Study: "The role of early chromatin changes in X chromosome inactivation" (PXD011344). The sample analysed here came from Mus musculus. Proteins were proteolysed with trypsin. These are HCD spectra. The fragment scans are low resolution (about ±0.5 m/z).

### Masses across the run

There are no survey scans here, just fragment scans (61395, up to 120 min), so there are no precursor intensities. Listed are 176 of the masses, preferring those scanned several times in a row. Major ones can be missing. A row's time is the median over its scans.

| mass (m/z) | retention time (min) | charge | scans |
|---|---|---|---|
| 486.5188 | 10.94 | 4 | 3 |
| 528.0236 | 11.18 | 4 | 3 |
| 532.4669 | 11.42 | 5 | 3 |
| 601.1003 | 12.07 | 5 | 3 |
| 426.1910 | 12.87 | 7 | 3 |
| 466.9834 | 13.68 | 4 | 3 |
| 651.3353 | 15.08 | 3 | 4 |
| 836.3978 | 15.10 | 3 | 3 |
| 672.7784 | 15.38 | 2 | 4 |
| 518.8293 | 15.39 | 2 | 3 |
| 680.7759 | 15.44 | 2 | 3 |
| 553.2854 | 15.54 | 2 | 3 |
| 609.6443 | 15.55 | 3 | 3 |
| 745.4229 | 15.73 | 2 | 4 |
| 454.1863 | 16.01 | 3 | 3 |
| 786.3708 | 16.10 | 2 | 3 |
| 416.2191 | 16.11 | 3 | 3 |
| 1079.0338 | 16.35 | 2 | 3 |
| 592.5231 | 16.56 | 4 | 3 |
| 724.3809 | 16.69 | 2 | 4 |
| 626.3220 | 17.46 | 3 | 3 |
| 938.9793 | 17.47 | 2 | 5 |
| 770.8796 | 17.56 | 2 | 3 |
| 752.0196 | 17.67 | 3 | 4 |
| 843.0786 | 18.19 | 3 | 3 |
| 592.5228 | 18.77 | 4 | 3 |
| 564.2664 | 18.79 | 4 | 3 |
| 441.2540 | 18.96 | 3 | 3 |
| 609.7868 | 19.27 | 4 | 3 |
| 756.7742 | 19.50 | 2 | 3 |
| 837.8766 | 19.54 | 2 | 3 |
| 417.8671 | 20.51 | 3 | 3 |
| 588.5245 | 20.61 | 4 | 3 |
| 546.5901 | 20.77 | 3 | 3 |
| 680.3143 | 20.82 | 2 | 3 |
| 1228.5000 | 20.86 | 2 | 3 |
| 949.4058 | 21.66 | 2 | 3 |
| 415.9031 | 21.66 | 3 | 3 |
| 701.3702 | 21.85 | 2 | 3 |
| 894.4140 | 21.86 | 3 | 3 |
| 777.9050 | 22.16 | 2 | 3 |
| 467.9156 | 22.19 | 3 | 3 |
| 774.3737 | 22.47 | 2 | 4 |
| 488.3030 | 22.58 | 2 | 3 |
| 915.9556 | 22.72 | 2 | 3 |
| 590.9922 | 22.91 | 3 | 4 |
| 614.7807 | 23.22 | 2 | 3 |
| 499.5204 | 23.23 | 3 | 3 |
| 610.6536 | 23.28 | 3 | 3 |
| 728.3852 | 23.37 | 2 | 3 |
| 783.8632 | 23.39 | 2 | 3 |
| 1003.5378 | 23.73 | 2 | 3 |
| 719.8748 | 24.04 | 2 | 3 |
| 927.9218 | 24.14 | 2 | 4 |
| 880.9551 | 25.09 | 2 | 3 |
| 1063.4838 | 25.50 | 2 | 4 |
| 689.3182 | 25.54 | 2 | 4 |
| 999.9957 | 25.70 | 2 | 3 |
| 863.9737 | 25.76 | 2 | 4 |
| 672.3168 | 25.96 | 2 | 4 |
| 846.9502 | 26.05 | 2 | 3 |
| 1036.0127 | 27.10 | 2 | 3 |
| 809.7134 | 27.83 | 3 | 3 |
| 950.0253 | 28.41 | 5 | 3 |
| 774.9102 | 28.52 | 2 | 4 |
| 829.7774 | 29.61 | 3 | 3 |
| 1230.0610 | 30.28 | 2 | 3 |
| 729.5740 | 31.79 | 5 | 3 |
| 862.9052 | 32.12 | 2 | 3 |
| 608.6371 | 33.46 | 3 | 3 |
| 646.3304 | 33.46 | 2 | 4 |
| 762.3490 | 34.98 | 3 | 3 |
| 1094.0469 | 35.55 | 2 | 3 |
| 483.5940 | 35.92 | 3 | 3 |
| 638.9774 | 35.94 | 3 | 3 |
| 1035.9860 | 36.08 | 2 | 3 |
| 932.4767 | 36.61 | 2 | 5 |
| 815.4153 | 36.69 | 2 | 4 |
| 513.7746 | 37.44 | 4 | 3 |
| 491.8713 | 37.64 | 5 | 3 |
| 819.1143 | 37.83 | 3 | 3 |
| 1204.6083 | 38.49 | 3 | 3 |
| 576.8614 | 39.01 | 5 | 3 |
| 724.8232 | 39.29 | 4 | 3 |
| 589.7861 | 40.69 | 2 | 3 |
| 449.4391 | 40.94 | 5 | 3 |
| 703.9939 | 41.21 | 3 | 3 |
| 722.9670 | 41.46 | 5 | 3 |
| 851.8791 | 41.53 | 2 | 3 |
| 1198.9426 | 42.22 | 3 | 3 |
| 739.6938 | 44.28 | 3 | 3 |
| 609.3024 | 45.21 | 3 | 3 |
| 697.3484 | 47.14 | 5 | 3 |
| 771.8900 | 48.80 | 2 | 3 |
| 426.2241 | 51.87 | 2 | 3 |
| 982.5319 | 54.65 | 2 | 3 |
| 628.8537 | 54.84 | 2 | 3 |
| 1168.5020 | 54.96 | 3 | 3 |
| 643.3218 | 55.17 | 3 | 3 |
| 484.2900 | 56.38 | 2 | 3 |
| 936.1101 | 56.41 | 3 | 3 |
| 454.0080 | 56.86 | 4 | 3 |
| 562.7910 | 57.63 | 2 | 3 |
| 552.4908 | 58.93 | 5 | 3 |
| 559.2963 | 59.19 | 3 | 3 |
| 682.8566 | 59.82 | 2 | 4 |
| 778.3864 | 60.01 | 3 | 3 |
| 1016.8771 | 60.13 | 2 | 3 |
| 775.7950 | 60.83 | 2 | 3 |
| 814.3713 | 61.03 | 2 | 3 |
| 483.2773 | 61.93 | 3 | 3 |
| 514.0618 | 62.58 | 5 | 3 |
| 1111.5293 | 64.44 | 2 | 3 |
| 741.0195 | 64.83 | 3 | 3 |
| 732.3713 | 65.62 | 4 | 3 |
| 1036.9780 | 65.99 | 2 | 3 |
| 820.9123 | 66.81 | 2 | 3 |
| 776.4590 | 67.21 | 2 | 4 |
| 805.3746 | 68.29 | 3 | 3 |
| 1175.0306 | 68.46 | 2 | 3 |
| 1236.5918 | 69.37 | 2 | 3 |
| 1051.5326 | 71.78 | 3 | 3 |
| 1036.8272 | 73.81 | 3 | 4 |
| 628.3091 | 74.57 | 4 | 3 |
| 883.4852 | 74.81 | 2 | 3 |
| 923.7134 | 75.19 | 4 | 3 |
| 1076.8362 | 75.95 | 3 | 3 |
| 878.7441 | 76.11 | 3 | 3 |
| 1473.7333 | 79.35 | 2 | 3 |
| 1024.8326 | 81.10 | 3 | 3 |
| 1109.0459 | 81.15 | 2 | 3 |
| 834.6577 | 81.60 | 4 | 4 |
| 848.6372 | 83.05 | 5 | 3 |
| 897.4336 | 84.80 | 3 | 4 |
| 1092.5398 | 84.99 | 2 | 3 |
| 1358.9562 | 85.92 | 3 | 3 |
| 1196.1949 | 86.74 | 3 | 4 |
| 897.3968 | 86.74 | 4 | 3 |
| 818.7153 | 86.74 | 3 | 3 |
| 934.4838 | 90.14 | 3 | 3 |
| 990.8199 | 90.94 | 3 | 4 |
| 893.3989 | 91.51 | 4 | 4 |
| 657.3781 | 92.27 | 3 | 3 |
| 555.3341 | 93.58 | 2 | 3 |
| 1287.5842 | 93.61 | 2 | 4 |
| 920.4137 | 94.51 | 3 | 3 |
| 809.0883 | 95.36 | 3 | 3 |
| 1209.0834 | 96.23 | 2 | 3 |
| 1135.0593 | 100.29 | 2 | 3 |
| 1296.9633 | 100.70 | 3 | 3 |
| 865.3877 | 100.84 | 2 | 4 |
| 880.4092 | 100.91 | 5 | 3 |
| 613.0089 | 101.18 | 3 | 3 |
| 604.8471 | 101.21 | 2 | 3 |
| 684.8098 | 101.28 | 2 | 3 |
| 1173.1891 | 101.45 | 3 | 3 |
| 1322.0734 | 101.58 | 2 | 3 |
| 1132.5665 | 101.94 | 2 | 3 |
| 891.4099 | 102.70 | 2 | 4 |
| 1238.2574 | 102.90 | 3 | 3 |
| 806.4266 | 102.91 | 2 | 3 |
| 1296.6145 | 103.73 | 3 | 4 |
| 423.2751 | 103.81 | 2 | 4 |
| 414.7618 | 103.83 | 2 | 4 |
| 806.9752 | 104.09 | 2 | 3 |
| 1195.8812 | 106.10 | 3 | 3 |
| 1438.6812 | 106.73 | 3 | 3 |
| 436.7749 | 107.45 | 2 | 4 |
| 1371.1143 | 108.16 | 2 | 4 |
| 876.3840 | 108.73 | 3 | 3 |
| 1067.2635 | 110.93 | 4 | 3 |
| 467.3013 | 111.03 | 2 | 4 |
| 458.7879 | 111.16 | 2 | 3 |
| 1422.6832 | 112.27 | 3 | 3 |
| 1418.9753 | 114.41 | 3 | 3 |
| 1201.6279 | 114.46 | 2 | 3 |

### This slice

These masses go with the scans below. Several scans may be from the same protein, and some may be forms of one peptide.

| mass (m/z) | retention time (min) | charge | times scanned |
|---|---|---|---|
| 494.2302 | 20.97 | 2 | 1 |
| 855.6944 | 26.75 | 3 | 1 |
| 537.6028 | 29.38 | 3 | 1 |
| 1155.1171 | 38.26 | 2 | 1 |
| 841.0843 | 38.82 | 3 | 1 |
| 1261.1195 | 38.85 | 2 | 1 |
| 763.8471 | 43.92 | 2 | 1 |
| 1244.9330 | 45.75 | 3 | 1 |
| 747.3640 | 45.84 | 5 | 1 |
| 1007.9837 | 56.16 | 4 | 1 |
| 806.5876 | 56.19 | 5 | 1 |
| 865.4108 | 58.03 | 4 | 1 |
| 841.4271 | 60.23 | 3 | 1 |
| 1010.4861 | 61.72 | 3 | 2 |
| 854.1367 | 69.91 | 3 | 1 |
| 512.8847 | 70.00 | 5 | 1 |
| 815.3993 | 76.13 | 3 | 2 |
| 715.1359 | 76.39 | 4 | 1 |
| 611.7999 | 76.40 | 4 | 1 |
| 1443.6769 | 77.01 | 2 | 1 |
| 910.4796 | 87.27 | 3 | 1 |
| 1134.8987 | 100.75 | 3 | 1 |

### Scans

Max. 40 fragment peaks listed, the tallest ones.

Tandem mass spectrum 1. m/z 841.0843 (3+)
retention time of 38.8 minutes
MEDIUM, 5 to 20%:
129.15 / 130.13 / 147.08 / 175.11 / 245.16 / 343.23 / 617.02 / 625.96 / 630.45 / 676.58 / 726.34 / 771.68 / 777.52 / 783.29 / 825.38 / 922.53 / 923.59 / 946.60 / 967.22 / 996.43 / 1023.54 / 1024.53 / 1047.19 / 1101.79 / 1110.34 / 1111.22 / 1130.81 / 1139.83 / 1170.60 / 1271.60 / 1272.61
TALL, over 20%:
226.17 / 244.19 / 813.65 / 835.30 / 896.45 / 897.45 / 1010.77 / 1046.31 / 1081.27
Candidate: SSQQASHVAPKETFTYEWTVPK [99%]
From: a variant or close relative of Ceruloplasmin (Cp, Q61147)
What each peak is: y(2) (244.19) | b(9) (896.45) | y(13)++ (813.65) | y(2)-H2O (226.17) | b(9) M+1 (897.45) | y(18)++ (1046.31) | p-H2O+++ (835.30) | y(17)++ (1010.77) | b(8) (825.38) | y(8) (1023.54) | y(1)-H2O (129.15) | y(19)++ (1110.34) | y(1) or a(2) (147.08) | y(7) (922.53) | b(17)++ (946.60) | b(12)++ (625.96) | y(9) (1170.60) | b(20)++ (1139.83) | y(8) M+1 (1024.53) | b(7) (726.34) | y(10) (1271.60) | b(20)-H2O++ (1130.81) | y(20)+++ (783.29) | b(13)++ (676.58) | y(7) M+1 (923.59) | y(16)++ (967.22) | y(10) M+1 (1272.61) | y(3) (343.23) | b(12)-H2O++ (617.02) | b(2) (175.11) | y(5) (630.45)

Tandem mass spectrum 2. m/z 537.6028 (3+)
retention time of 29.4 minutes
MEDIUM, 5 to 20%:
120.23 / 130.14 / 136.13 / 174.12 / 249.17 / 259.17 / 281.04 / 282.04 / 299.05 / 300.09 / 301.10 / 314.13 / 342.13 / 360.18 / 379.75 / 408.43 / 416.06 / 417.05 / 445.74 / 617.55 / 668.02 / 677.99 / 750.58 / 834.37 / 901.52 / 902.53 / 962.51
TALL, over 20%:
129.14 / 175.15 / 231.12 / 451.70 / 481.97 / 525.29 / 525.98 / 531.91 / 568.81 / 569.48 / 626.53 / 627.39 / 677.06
Candidate: [-17.0265]-QFTDSSFREQVKR [99%]
From: Ceruloplasmin (Cp, Q61147)
What each peak is: y(10)++ (626.53) | y(9)++ (568.81) | y(11)++ (677.06) | a(2) (231.12) | p-H2O+++ (531.91) | y(8)++ (525.29) | y(11)+++ (451.70) | y(1) (175.15) | y(7)++ (481.97) | y(11)-H2O++ (668.02) | y(10)-H2O++ (617.55) | b(3) (360.18) | b(2) (259.17) | imm(F) (120.23) | y(6)++ (408.43) | b(3)-H2O (342.13) | y(9)+++ (379.75) | y(12)++ (750.58) | y(7) (962.51)

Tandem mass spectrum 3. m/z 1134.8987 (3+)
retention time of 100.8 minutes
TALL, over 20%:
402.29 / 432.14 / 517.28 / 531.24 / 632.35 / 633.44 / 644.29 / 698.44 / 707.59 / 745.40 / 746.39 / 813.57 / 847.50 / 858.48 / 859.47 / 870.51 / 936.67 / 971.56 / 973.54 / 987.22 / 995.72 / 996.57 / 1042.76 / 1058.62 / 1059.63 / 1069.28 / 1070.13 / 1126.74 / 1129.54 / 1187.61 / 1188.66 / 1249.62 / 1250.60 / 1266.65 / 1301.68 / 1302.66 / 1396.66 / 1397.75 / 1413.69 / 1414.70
Candidate: QKDVDKEFYLFPTVFDENESLLLDDNIR [90%]
From: Ceruloplasmin (Cp, Q61147)
What each peak is: y(9) (1058.62) | y(6) (745.40) | y(17)++ (995.72) | y(7) (858.48) | y(5) (632.35) | y(9) M+1 (1059.63) | b(11)++ (707.59) | y(6) M+1 (746.39) | b(16)++ (987.22) | y(7) M+1 (859.47) | y(10) (1187.61) | y(18)++ (1069.28) | y(8) (971.56) | y(4) (517.28) | b(11) (1413.69) | b(11) M+1 (1414.70) | y(11) (1301.68) | b(10) (1266.65) | y(3) (402.29) | b(10)-NH3 (1249.62) | y(10) M+1 (1188.66) | b(11)-H2O++ (698.44)

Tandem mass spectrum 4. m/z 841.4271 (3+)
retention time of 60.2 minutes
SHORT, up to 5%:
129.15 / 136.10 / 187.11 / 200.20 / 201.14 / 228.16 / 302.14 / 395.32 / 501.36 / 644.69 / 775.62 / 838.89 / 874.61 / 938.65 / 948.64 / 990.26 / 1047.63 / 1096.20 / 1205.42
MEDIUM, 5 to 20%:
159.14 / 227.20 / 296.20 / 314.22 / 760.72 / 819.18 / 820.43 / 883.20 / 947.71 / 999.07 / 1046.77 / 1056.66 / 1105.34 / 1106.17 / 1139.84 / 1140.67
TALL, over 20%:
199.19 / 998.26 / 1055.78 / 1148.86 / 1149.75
Candidate: LISVDTEQSNFYLQNGPDRIGR [99%]
From: Ceruloplasmin (Cp, Q61147)
What each peak is: y(20)++ (1148.86) | y(18)++ (1055.78) | a(2) (199.19) | y(17)++ (998.26) | y(19)++ (1105.34) | y(15)++ (883.20) | y(16)++ (947.71) | b(2) (227.20) | y(14)++ (819.18) | b(3)-H2O (296.20) | b(3) (314.22) | y(21)++ (1205.42) | y(13)++ (775.62) | y(16)-H2O++ (938.65) | y(4) (501.36) | imm(Y) (136.10)

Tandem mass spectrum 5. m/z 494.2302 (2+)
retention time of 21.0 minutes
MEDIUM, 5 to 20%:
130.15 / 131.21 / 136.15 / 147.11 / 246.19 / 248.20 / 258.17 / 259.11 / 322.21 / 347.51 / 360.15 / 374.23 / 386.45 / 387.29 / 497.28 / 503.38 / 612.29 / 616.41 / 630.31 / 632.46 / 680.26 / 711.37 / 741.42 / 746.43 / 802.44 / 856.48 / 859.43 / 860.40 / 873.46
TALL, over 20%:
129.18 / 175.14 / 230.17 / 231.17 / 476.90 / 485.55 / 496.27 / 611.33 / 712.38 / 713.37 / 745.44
Candidate: QFTDSSFR [99%]
From: Ceruloplasmin (Cp, Q61147)
What each peak is: p-H2O++ (485.55) | y(6) (712.38) | y(4) (496.27) | y(5) (611.33) | y(6) M+1 (713.37) | y(1) (175.14) | y(4) M+1 (497.28) | a(2) (248.20) | b(2)-H2O (258.17) | y(5) M+1 (612.29) | b(3)-NH3 (360.15) | y(7) (859.43) | y(2) (322.21)

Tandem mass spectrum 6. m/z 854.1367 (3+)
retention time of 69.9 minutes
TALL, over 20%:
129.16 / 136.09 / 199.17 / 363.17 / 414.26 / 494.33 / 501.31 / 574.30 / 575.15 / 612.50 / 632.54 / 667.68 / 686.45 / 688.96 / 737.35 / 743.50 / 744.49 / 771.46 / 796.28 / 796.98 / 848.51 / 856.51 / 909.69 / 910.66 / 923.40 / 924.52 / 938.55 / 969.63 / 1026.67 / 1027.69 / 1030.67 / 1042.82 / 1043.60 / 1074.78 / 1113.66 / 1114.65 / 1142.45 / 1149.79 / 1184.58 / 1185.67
Candidate: IYHSHVDAPKDIASGLIGPLILCK [99%]
From: Ceruloplasmin (Cp, Q61147)
What each peak is: y(7) (743.50) | y(11) (1113.66) | y(8) (856.51) | b(8) (923.40) | y(12) (1184.58) | b(11)++ (632.54) | y(10) (1026.67) | y(7) M+1 (744.49) | y(11) M+1 (1114.65) | b(12)++ (688.96) | y(20)++ (1030.67) | b(8) M+1 (924.52) | p-H2O+++ (848.51) | b(17)++ (909.69) | y(1)-H2O (129.16) | y(6) (686.45) | imm(Y) (136.09) | b(3) (414.26) | y(10) M+1 (1027.69) | y(12) M+1 (1185.67) | b(15)++ (796.28) | b(6) (737.35) | y(15)++ or b(22)+++ (771.46) | y(3) (363.17) | y(9) (969.63) | y(22)++ (1142.45) | b(4) (501.31)

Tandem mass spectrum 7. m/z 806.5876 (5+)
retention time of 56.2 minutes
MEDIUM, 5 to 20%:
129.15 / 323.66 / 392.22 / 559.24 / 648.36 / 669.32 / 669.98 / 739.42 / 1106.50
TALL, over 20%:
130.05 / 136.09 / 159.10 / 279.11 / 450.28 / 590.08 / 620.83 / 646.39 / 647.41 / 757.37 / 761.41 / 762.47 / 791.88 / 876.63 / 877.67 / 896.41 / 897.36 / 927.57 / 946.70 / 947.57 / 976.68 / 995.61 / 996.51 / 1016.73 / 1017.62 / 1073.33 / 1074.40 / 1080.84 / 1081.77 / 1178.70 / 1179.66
Candidate: SSQQASHVAPKETFTYEWTVPKEM[+15.9949]GPTYADPVCLSK [90%]
From: a variant or close relative of Ceruloplasmin (Cp, Q61147)
What each peak is: y(16)++ (876.63) | y(6) (646.39) | b(9) (896.41) | imm(Y) (136.09) | b(17)++ (946.70) | imm(W) (159.10) | y(7) (761.41) | b(9) M+1 (897.36) | y(6) M+1 (647.41) | y(18)++ (976.68) | y(24)+++ or b(24)+++ (927.57) | y(7) M+1 (762.47) | y(9) (995.61) | y(4) (450.28) | y(6)++ (323.66) | y(1)-H2O (129.15)

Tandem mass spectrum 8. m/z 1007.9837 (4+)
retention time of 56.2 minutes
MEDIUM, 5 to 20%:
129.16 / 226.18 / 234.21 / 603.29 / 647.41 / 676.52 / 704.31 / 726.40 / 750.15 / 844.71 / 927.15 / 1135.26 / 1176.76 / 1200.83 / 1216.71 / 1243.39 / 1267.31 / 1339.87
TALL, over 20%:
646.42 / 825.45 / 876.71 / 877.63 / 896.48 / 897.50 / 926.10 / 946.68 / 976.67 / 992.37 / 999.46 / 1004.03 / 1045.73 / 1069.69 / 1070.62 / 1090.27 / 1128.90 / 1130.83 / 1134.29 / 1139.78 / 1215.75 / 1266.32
The same neutral mass as scan 7, in a different charge state and at about the same time. Recurring here: that scan's b(9), b(17)++, y(6), y(16)++ and y(18)++.
Candidate: SSQQASHVAPKETFTYEWTVPKEM[+15.9949]GPTYADPVCLSK [90%]
From: a variant or close relative of Ceruloplasmin (Cp, Q61147)
What each peak is: y(16)++ (876.71) | y(19)++ (1069.69) | b(9) (896.48) | y(6) (646.42) | y(18)++ (976.67) | y(20)++ (1134.29) | b(17)++ (946.68) | b(9) M+1 (897.50) | y(21)++ (1215.75) | b(20)++ (1139.78) | b(30)+++ (1128.90) | y(22)++ (1266.32) | b(8) (825.45) | y(17)++ (926.10) | b(20)-H2O++ (1130.83) | b(19)++ (1090.27) | y(6) M+1 (647.41) | b(22)-H2O++ or y(33)+++ (1243.39) | y(31)+++ or y(11)-NH3 (1176.76) | y(22)+++ (844.71) | b(13)++ (676.52) | y(2) (234.21) | y(1)-H2O (129.16) | y(23)++ (1339.87) | b(14)++ (750.15) | b(7) (726.40)

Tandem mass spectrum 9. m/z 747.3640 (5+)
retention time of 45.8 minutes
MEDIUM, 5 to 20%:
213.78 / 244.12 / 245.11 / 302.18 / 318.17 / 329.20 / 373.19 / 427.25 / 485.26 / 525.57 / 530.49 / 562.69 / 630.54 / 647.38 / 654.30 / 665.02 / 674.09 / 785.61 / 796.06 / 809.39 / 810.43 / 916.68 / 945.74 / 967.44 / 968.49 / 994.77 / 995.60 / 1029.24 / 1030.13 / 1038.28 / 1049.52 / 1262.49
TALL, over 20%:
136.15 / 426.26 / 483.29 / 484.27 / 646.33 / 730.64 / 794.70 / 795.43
Candidate: VTFHNKGQHPLSIQPM[+15.9949]GVSFTAENEGTYYGPPGR [99%]
From: Ceruloplasmin (Cp, Q61147)
What each peak is: b(14)++ (794.70) | y(5) (483.29) | y(6) (646.33) | imm(Y) (136.15) | y(4) (426.26) | b(13)++ (730.64) | y(5) M+1 (484.27) | y(7) (809.39) | y(6) M+1 (647.38) | y(9) (967.44) | b(18)++ (994.77) | b(11)++ or b(17)+++ (630.54) | y(4)++ (213.78) | b(16)++ (916.68) | y(7) M+1 (810.43) | b(12)++ (674.09) | y(9) M+1 (968.49) | y(4) M+1 (427.25) | y(3) (329.20) | b(4) (485.26) | b(9)++ (525.57) | b(19)-H2O++ (1029.24) | b(9) (1049.52) | b(19)++ (1038.28) | b(23)++ (1262.49)

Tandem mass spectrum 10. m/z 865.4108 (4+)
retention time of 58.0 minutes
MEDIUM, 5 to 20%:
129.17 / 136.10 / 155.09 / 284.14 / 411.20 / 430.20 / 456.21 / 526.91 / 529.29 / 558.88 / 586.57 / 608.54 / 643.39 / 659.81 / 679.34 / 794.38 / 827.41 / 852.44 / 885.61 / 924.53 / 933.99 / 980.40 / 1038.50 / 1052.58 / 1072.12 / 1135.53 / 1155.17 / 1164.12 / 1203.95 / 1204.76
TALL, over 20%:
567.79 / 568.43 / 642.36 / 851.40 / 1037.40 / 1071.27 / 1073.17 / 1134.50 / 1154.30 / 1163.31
Candidate: ADDKVLPGQQYVYVLHANEPSPGEGDSNCVTR [90%]
From: Ceruloplasmin (Cp, Q61147)
What each peak is: y(11)++ (567.79) | b(6) (642.36) | b(19)++ (1071.27) | b(21)++ (1163.31) | y(8) (851.40) | y(11) (1134.50) | y(10) (1037.40) | b(21)-H2O++ (1154.30) | y(20)++ (1073.17) | y(6) (679.34) | b(5) (529.29) | b(6) M+1 (643.39) | y(11) M+1 (1135.53) | b(3)-H2O (284.14) | y(9) (980.40) | imm(Y) (136.10) | y(8) M+1 (852.44) | y(10) M+1 (1038.50) | y(13)++ (659.81) | b(11)++ (608.54) | b(9) (924.53) | b(10) (1052.58) | y(7) (794.38) | b(23)+++ (827.41) | b(10)++ (526.91) | b(4) (430.20) | y(17)++ (885.61) | y(22)++ (1203.95)

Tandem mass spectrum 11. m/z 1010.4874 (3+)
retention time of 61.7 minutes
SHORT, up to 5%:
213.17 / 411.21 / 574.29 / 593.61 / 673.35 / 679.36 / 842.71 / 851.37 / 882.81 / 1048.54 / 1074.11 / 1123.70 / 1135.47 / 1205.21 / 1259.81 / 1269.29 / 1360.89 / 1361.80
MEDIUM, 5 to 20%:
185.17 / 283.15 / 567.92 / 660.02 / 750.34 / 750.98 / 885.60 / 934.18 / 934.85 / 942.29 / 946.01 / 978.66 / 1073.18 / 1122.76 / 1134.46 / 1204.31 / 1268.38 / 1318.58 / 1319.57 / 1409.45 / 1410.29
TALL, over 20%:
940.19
Against scan 10, this peptide measures about 429.17 Da lighter. Recurring here: that scan's y(6), y(8), y(11), y(11)++, y(13)++, y(20)++ and y(22)++. Shifted by that mass: that scan's b(6) to 213.17 (b(2) here).
Candidate: VLPGQQYVYVLHANEPSPGEGDSNCVTR [90%]
From: Ceruloplasmin (Cp, Q61147)
What each peak is: y(26)+++ or b(17)-NH3++ (940.19) | y(11)++ (567.92) | y(22)++ (1204.31) | y(13) (1318.58) | y(20)++ (1073.18) | a(2) (185.17) | y(21)++ (1122.76) | y(26)++ (1409.45) | y(13) M+1 (1319.57) | y(11) (1134.46) | y(13)++ (660.02) | y(18)++ (942.29) | y(25)++ (1360.89) | y(11) M+1 (1135.47) | b(2) (213.17) | y(6) (679.36) | y(8) (851.37) | b(9) (1048.54)

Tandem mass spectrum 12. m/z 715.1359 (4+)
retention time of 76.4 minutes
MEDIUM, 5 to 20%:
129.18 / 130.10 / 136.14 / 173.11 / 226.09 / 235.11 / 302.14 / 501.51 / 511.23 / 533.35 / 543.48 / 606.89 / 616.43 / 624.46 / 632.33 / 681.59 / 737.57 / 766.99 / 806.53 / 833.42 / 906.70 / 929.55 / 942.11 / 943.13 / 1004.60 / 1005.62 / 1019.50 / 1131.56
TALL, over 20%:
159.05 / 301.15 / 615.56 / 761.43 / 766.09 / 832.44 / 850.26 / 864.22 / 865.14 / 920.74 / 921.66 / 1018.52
Candidate: KQRGPDEEHLGILGPVIWAEVGDTIK [99%]
From: Ceruloplasmin (Cp, Q61147)
What each peak is: b(16)++ (864.22) | b(17)++ (920.74) | imm(W) (159.05) | b(14)++ (766.09) | y(8) (832.44) | y(7) (761.43) | y(9) (1018.52) | b(18)-H2O++ (1004.60) | y(5) (533.35) | y(9) M+1 (1019.50) | y(6) (632.33) | b(13)++ (737.57) | y(8) M+1 (833.42) | y(1)-NH3 (130.10) | b(14)+++ (511.23) | b(2)++ or y(1)-H2O (129.18) | b(11)++ (624.46) | b(15)+++ (543.48) | y(10) (1131.56)

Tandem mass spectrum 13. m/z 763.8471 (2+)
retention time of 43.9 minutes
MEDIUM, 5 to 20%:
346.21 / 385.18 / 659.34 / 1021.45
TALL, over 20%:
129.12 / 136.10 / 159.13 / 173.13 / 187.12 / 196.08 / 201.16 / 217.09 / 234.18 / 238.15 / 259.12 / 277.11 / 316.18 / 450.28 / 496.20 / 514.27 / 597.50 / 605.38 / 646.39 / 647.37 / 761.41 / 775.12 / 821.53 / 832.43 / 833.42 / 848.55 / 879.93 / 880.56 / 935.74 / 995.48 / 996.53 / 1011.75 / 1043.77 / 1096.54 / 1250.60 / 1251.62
Against scan 7, this peptide measures about 2502.22 Da lighter. Recurring here: scan 7's y(4), y(6), y(7) and y(9).
Candidate: EM[+15.9949]GPTYADPVCLSK [99%]
From: Ceruloplasmin (Cp, Q61147)
What each peak is: y(6) (646.39) | y(8) (832.43) | y(12) (1250.60) | y(9) (995.48) | y(7) (761.41) | imm(Y) (136.10) | y(12) M+1 (1251.62) | y(8) M+1 (833.42) | y(2)-NH3 (217.09) | y(4) (450.28) | y(6) M+1 (647.37) | b(2) (277.11) | y(2) (234.18) | b(2)-H2O (259.12) | y(11)++ (597.50) | b(3)-H2O (316.18) | y(9) M+1 (996.53) | b(5)-H2O (514.27) | y(10) (1096.54) | y(1)-H2O (129.12)

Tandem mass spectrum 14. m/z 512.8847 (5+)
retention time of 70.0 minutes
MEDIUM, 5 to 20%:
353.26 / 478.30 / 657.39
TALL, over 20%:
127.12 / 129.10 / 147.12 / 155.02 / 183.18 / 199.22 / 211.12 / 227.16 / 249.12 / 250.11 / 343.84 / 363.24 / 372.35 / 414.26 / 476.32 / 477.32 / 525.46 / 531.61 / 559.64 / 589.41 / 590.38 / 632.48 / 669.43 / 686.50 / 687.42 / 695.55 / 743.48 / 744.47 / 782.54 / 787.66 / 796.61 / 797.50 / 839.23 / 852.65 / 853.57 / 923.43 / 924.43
The same neutral mass as scan 6, at another charge and at about the same time. Shared peaks include that scan's b(3), b(8), b(11)++, b(15)++, y(3), y(6) and y(7).
Candidate: IYHSHVDAPKDIASGLIGPLILCK [99%]
From: Ceruloplasmin (Cp, Q61147)
What each peak is: b(15)++ (796.61) | y(6)++ (343.84) | y(7) (743.48) | y(3) (363.24) | y(4) (476.32) | y(6) (686.50) | y(5) (589.41) | b(8) (923.43) | y(2) (250.11) | y(7) M+1 (744.47) | y(6) M+1 (687.42) | b(8) M+1 (924.43) | y(1)-H2O (129.10) | y(6)-NH3 (669.43) | b(11)++ (632.48) | b(15)+++ (531.61) | y(7)++ (372.35) | y(1) (147.12) | a(2) (249.12) | y(5) M+1 (590.38) | b(3) (414.26)

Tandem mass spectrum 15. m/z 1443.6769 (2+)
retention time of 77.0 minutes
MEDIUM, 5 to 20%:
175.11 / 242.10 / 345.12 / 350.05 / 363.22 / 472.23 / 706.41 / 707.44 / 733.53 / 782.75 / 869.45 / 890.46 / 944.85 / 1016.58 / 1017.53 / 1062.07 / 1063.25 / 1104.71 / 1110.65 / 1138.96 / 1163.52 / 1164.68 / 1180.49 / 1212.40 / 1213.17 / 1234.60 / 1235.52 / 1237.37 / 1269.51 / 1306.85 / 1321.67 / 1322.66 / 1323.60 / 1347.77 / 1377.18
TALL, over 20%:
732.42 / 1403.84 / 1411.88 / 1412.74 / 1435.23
Candidate: WYLFGM[+15.9949]GNEVDVHSAFFHGQALTSR picked at isotope +1 [90%] or WYLFGM[+15.9949]GN[+0.9840]EVDVHSAFFHGQALTSR [5%]
A deamidated peptide is hard to tell from a heavier isotope of the unmodified one.
From: Ceruloplasmin (Cp, Q61147)
What each peak is (best match): y(7) (732.42) | y(8) (869.45) | y(9) (1016.58) | y(1) (175.11) | y(12) (1321.67) | y(11) (1234.60) | b(2) (350.05) | y(9) M+1 (1017.53) | y(12) M+1 (1322.66) | y(7) M+1 (733.53) | y(3)-H2O (345.12) | y(22)++ (1212.40) | y(10) (1163.52) | y(3) (363.22)

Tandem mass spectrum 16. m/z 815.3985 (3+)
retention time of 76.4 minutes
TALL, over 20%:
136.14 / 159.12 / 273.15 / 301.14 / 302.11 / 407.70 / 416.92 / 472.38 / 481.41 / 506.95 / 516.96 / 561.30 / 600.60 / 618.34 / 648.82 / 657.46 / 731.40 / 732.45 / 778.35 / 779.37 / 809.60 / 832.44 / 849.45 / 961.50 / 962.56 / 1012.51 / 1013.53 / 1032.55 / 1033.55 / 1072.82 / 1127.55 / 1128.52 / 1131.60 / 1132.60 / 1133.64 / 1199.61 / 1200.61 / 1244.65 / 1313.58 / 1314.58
Candidate: HYFIGITEAVWDYASGTEEKK [99%]
From: Ceruloplasmin (Cp, Q61147)
What each peak is: y(10) (1127.55) | y(11) (1313.58) | b(9) (1032.55) | imm(W) (159.12) | b(10) (1131.60) | y(8) (849.45) | y(11) M+1 (1314.58) | y(7) (778.35) | y(9) (1012.51) | b(10) M+1 (1132.60) | b(9) M+1 (1033.55) | y(10) M+1 (1128.52) | b(6) (731.40) | b(9)++ (516.96) | b(2) (301.14) | y(19)++ (1072.82) | y(11)++ (657.46) | b(8) (961.50) | a(2) (273.15) | b(6) M+1 (732.45) | b(8)++ (481.41) | y(9) M+1 (1013.53) | imm(Y) (136.14) | p-H2O+++ (809.60) | b(8) M+1 (962.56) | y(7) M+1 (779.37) | y(9)++ (506.95) | b(5) (618.34) | b(7) (832.44) | b(4) (561.30) | b(7)++ (416.92)

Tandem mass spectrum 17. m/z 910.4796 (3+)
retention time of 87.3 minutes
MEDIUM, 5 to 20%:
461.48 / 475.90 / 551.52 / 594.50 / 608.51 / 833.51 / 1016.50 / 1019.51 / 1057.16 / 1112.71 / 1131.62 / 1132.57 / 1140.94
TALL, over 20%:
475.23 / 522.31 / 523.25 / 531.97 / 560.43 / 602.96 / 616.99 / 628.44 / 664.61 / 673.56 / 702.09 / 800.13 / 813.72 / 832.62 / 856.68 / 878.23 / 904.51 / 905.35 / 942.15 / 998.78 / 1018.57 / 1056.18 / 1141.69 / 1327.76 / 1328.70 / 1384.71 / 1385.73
Relative to scan 12, the neutral mass is about 128.10 Da lighter. The peaks in common include scan 12's y(8), y(9) and y(10). Moved by the same mass, divided by the ion's charge: scan 12's b(11)++ to 560.43 (b(10)++ here), b(13)++ to 673.56 (b(12)++ here), b(14)++ to 702.09 (b(13)++ here), b(16)++ to 800.13 (b(15)++ here), b(17)++ to 856.68 (b(16)++ here).
Candidate: QRGPDEEHLGILGPVIWAEVGDTIK [90%]
From: Ceruloplasmin (Cp, Q61147)
What each peak is: b(10)++ (560.43) | b(11)++ (616.99) | b(12)++ (673.56) | b(13)++ (702.09) | y(8) (832.62) | y(9) (1018.57) | y(13) (1384.71) | p-H2O+++ (904.51) | b(15)++ (800.13) | b(9)++ (531.97) | y(13) M+1 (1385.73) | b(16)++ (856.68) | y(12) (1327.76) | b(8)++ (475.23) | y(12)++ or b(12)-H2O++ (664.61) | y(12) M+1 (1328.70) | y(8) M+1 (833.51) | y(9) M+1 (1019.51) | y(10) (1131.62)

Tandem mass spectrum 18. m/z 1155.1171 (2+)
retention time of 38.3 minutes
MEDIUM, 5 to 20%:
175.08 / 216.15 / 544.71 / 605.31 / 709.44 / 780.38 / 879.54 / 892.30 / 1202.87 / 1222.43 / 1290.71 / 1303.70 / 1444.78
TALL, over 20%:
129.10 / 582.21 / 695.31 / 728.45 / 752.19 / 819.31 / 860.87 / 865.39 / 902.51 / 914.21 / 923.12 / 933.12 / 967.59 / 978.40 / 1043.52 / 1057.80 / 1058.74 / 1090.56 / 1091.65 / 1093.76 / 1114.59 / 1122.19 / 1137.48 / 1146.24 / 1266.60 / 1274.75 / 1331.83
Candidate: AEDEHLGILGPPIHANVGDKVK [90%]
From: Ceruloplasmin (Cp, Q61147)
What each peak is: p-H2O++ (1146.24) | y(18)++ (933.12) | b(6) (695.31) | y(1)-H2O (129.10) | b(9) (978.40) | b(11)-H2O (1114.59) | y(13) (1331.83) | y(9) (967.59) | b(7) (752.19) | y(12) (1274.75) | b(8) (865.39) | b(5) (582.21) | y(14) (1444.78)

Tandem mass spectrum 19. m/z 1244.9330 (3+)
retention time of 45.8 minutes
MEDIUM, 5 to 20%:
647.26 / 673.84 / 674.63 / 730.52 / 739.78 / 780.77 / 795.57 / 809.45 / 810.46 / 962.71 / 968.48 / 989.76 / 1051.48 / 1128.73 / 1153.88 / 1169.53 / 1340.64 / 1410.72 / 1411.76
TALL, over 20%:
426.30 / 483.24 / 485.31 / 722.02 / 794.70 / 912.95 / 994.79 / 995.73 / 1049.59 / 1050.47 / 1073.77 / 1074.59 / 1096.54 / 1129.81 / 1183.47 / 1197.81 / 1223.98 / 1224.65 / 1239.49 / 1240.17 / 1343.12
Same neutral mass as scan 9, in a different charge state and at about the same time. Shared peaks include that scan's b(9), b(12)++, b(13)++, b(14)++, b(18)++, y(4), y(5) and y(7).
Candidate: VTFHNKGQHPLSIQPM[+15.9949]GVSFTAENEGTYYGPPGR [90%]
From: Ceruloplasmin (Cp, Q61147)
What each peak is: b(14)++ (794.70) | y(20)++ (1073.77) | b(9) (1049.59) | y(25)++ (1343.12) | y(5) (483.24) | b(18)++ (994.79) | b(9) M+1 (1050.47) | y(10) (1096.54) | y(4) (426.30) | b(4) (485.31) | b(22)++ (1197.81) | y(21)-H2O++ or b(10)-H2O (1128.73) | b(13)++ (730.52) | b(12)++ (673.84) | y(7) (809.45) | y(13) (1410.72)

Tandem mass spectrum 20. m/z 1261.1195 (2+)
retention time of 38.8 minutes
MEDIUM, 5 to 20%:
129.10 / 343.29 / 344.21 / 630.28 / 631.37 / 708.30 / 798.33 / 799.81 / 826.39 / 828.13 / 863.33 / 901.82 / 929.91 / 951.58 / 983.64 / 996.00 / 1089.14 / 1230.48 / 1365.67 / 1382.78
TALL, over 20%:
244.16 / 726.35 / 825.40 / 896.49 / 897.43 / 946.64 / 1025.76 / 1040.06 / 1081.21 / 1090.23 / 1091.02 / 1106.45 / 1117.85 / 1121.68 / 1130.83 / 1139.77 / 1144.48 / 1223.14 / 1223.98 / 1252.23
Same neutral mass as scan 1, at another charge and at about the same time. The peaks in common include that scan's b(7), b(8), b(9), b(17)++, b(20)++, y(2), y(3) and y(5).
Candidate: SSQQASHVAPKETFTYEWTVPK [90%]
From: a variant or close relative of Ceruloplasmin (Cp, Q61147)
What each peak is: b(9) (896.49) | b(8) (825.40) | y(2) (244.16) | b(9) M+1 (897.43) | b(20)++ (1139.77) | p-H2O++ (1252.23) | b(17)++ (946.64) | b(11) (1121.68) | b(7) (726.35) | b(19)++ (1090.23) | y(11)-H2O (1382.78) | y(3) (343.29) | y(1)-H2O (129.10) | b(8) M+1 (826.39) | b(7)-H2O (708.30) | y(5) (630.28)

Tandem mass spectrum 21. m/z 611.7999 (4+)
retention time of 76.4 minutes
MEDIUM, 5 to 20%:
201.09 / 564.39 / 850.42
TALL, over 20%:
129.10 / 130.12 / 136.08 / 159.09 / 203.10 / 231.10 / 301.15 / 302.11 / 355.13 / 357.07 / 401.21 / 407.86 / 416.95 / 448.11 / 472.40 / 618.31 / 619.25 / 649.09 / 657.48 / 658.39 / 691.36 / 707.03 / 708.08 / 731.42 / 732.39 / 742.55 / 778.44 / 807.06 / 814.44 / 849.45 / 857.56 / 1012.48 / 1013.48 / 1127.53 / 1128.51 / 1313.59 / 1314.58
The same neutral mass as scan 16, in a different charge state and at about the same time. Shared peaks include that scan's b(6), b(7)++, y(7), y(8), y(9), y(10), y(11) and y(11)++.
Candidate: HYFIGITEAVWDYASGTEEKK [99%]
From: Ceruloplasmin (Cp, Q61147)
What each peak is: b(5) (618.31) | y(11)++ (657.48) | y(13)++ (742.55) | imm(W) (159.09) | b(6) (731.42) | y(7) (778.44) | y(12)++ (707.03) | y(8) (849.45) | b(5) M+1 (619.25) | y(15)++ (857.56) | y(10) (1127.53) | imm(Y) (136.08) | b(2) (301.15) | y(14)++ (807.06) | b(7)++ (416.95) | y(1)-H2O (129.10) | y(11) (1313.59) | y(9) (1012.48) | y(10) M+1 (1128.51) | y(6) (691.36) | b(6) M+1 (732.39) | b(7)-H2O++ (407.86) | y(11) M+1 (1314.58) | b(7)-H2O (814.44) | b(3) (448.11) | y(9) M+1 (1013.48) | y(3)++ (203.10) | y(10)++ (564.39) | y(8) M+1 (850.42)

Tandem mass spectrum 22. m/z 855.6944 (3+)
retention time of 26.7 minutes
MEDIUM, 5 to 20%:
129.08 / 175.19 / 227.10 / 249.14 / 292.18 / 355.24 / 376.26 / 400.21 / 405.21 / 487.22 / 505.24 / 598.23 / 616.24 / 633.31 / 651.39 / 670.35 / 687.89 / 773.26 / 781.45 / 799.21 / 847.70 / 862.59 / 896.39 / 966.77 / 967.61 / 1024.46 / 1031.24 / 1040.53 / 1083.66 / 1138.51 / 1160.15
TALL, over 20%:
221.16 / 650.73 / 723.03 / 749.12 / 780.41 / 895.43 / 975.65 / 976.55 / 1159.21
Candidate: TFC[+47.9847]SEPEKVDKDNEDFQESNR [90%]
From: Ceruloplasmin (Cp, Q61147)
What each peak is: y(16)++ (975.65) | a(2) (221.16) | y(16)+++ (650.73) | y(19)++ (1159.21) | y(18)+++ (723.03) | y(7) (895.43) | y(12)++ (749.12) | y(6) (780.41) | y(5) (633.31) | y(19)+++ (773.26) | y(4) (505.24) | y(14)++ (862.59) | b(2) (249.14) | b(16)++ or y(16)-H2O++ (966.77) | b(17)+++ or y(17)-H2O+++ (687.89) | y(3) (376.26) | y(6) M+1 (781.45) | b(17)++ or y(17)-H2O++ (1031.24) | b(5) (616.24) | y(9) (1138.51) | y(7) M+1 (896.39) | b(4) (487.22) | y(8) (1024.46) | y(18)++ (1083.66) | b(5)-H2O (598.23) | y(1) (175.19) | b(3) (400.21)

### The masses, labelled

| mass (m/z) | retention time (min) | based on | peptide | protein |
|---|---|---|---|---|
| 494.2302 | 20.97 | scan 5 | QFTDSSFR | Cp |
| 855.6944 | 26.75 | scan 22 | TFC[+47.9847]SEPEKVDKDNEDFQESNR | Cp |
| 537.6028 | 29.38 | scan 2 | [-17.0265]-QFTDSSFREQVKR | Cp |
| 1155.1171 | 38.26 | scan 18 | AEDEHLGILGPPIHANVGDKVK | Cp |
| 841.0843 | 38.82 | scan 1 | SSQQASHVAPKETFTYEWTVPK | a variant or close relative of Cp |
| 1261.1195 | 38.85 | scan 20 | SSQQASHVAPKETFTYEWTVPK | a variant or close relative of Cp |
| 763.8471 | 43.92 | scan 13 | EM[+15.9949]GPTYADPVCLSK | Cp |
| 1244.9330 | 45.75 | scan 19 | VTFHNKGQHPLSIQPM[+15.9949]GVSFTAENEGTYYGPPGR | Cp |
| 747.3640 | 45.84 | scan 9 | VTFHNKGQHPLSIQPM[+15.9949]GVSFTAENEGTYYGPPGR | Cp |
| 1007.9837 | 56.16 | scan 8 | SSQQASHVAPKETFTYEWTVPKEM[+15.9949]GPTYADPVCLSK | a variant or close relative of Cp |
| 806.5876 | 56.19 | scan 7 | SSQQASHVAPKETFTYEWTVPKEM[+15.9949]GPTYADPVCLSK | a variant or close relative of Cp |
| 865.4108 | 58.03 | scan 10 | ADDKVLPGQQYVYVLHANEPSPGEGDSNCVTR | Cp |
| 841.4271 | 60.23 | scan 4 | LISVDTEQSNFYLQNGPDRIGR | Cp |
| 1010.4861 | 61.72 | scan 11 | VLPGQQYVYVLHANEPSPGEGDSNCVTR | Cp |
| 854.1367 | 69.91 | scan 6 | IYHSHVDAPKDIASGLIGPLILCK | Cp |
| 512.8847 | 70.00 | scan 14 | IYHSHVDAPKDIASGLIGPLILCK | Cp |
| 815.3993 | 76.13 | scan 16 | HYFIGITEAVWDYASGTEEKK | Cp |
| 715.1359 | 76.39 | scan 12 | KQRGPDEEHLGILGPVIWAEVGDTIK | Cp |
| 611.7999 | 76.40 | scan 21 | HYFIGITEAVWDYASGTEEKK | Cp |
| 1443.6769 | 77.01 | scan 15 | WYLFGM[+15.9949]GNEVDVHSAFFHGQALTSR picked at isotope +1 | Cp |
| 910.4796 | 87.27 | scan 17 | QRGPDEEHLGILGPVIWAEVGDTIK | Cp |
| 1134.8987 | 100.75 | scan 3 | QKDVDKEFYLFPTVFDENESLLLDDNIR | Cp |

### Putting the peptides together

- Scans 1, 2, 3, 4, 5, 6, 7, 8, 9, 10, 11, 12, 13, 14, 15, 16, 17, 18, 19, 20, 21 and 22: 17 peptides of Ceruloplasmin (Cp, Q61147) or of its close relatives.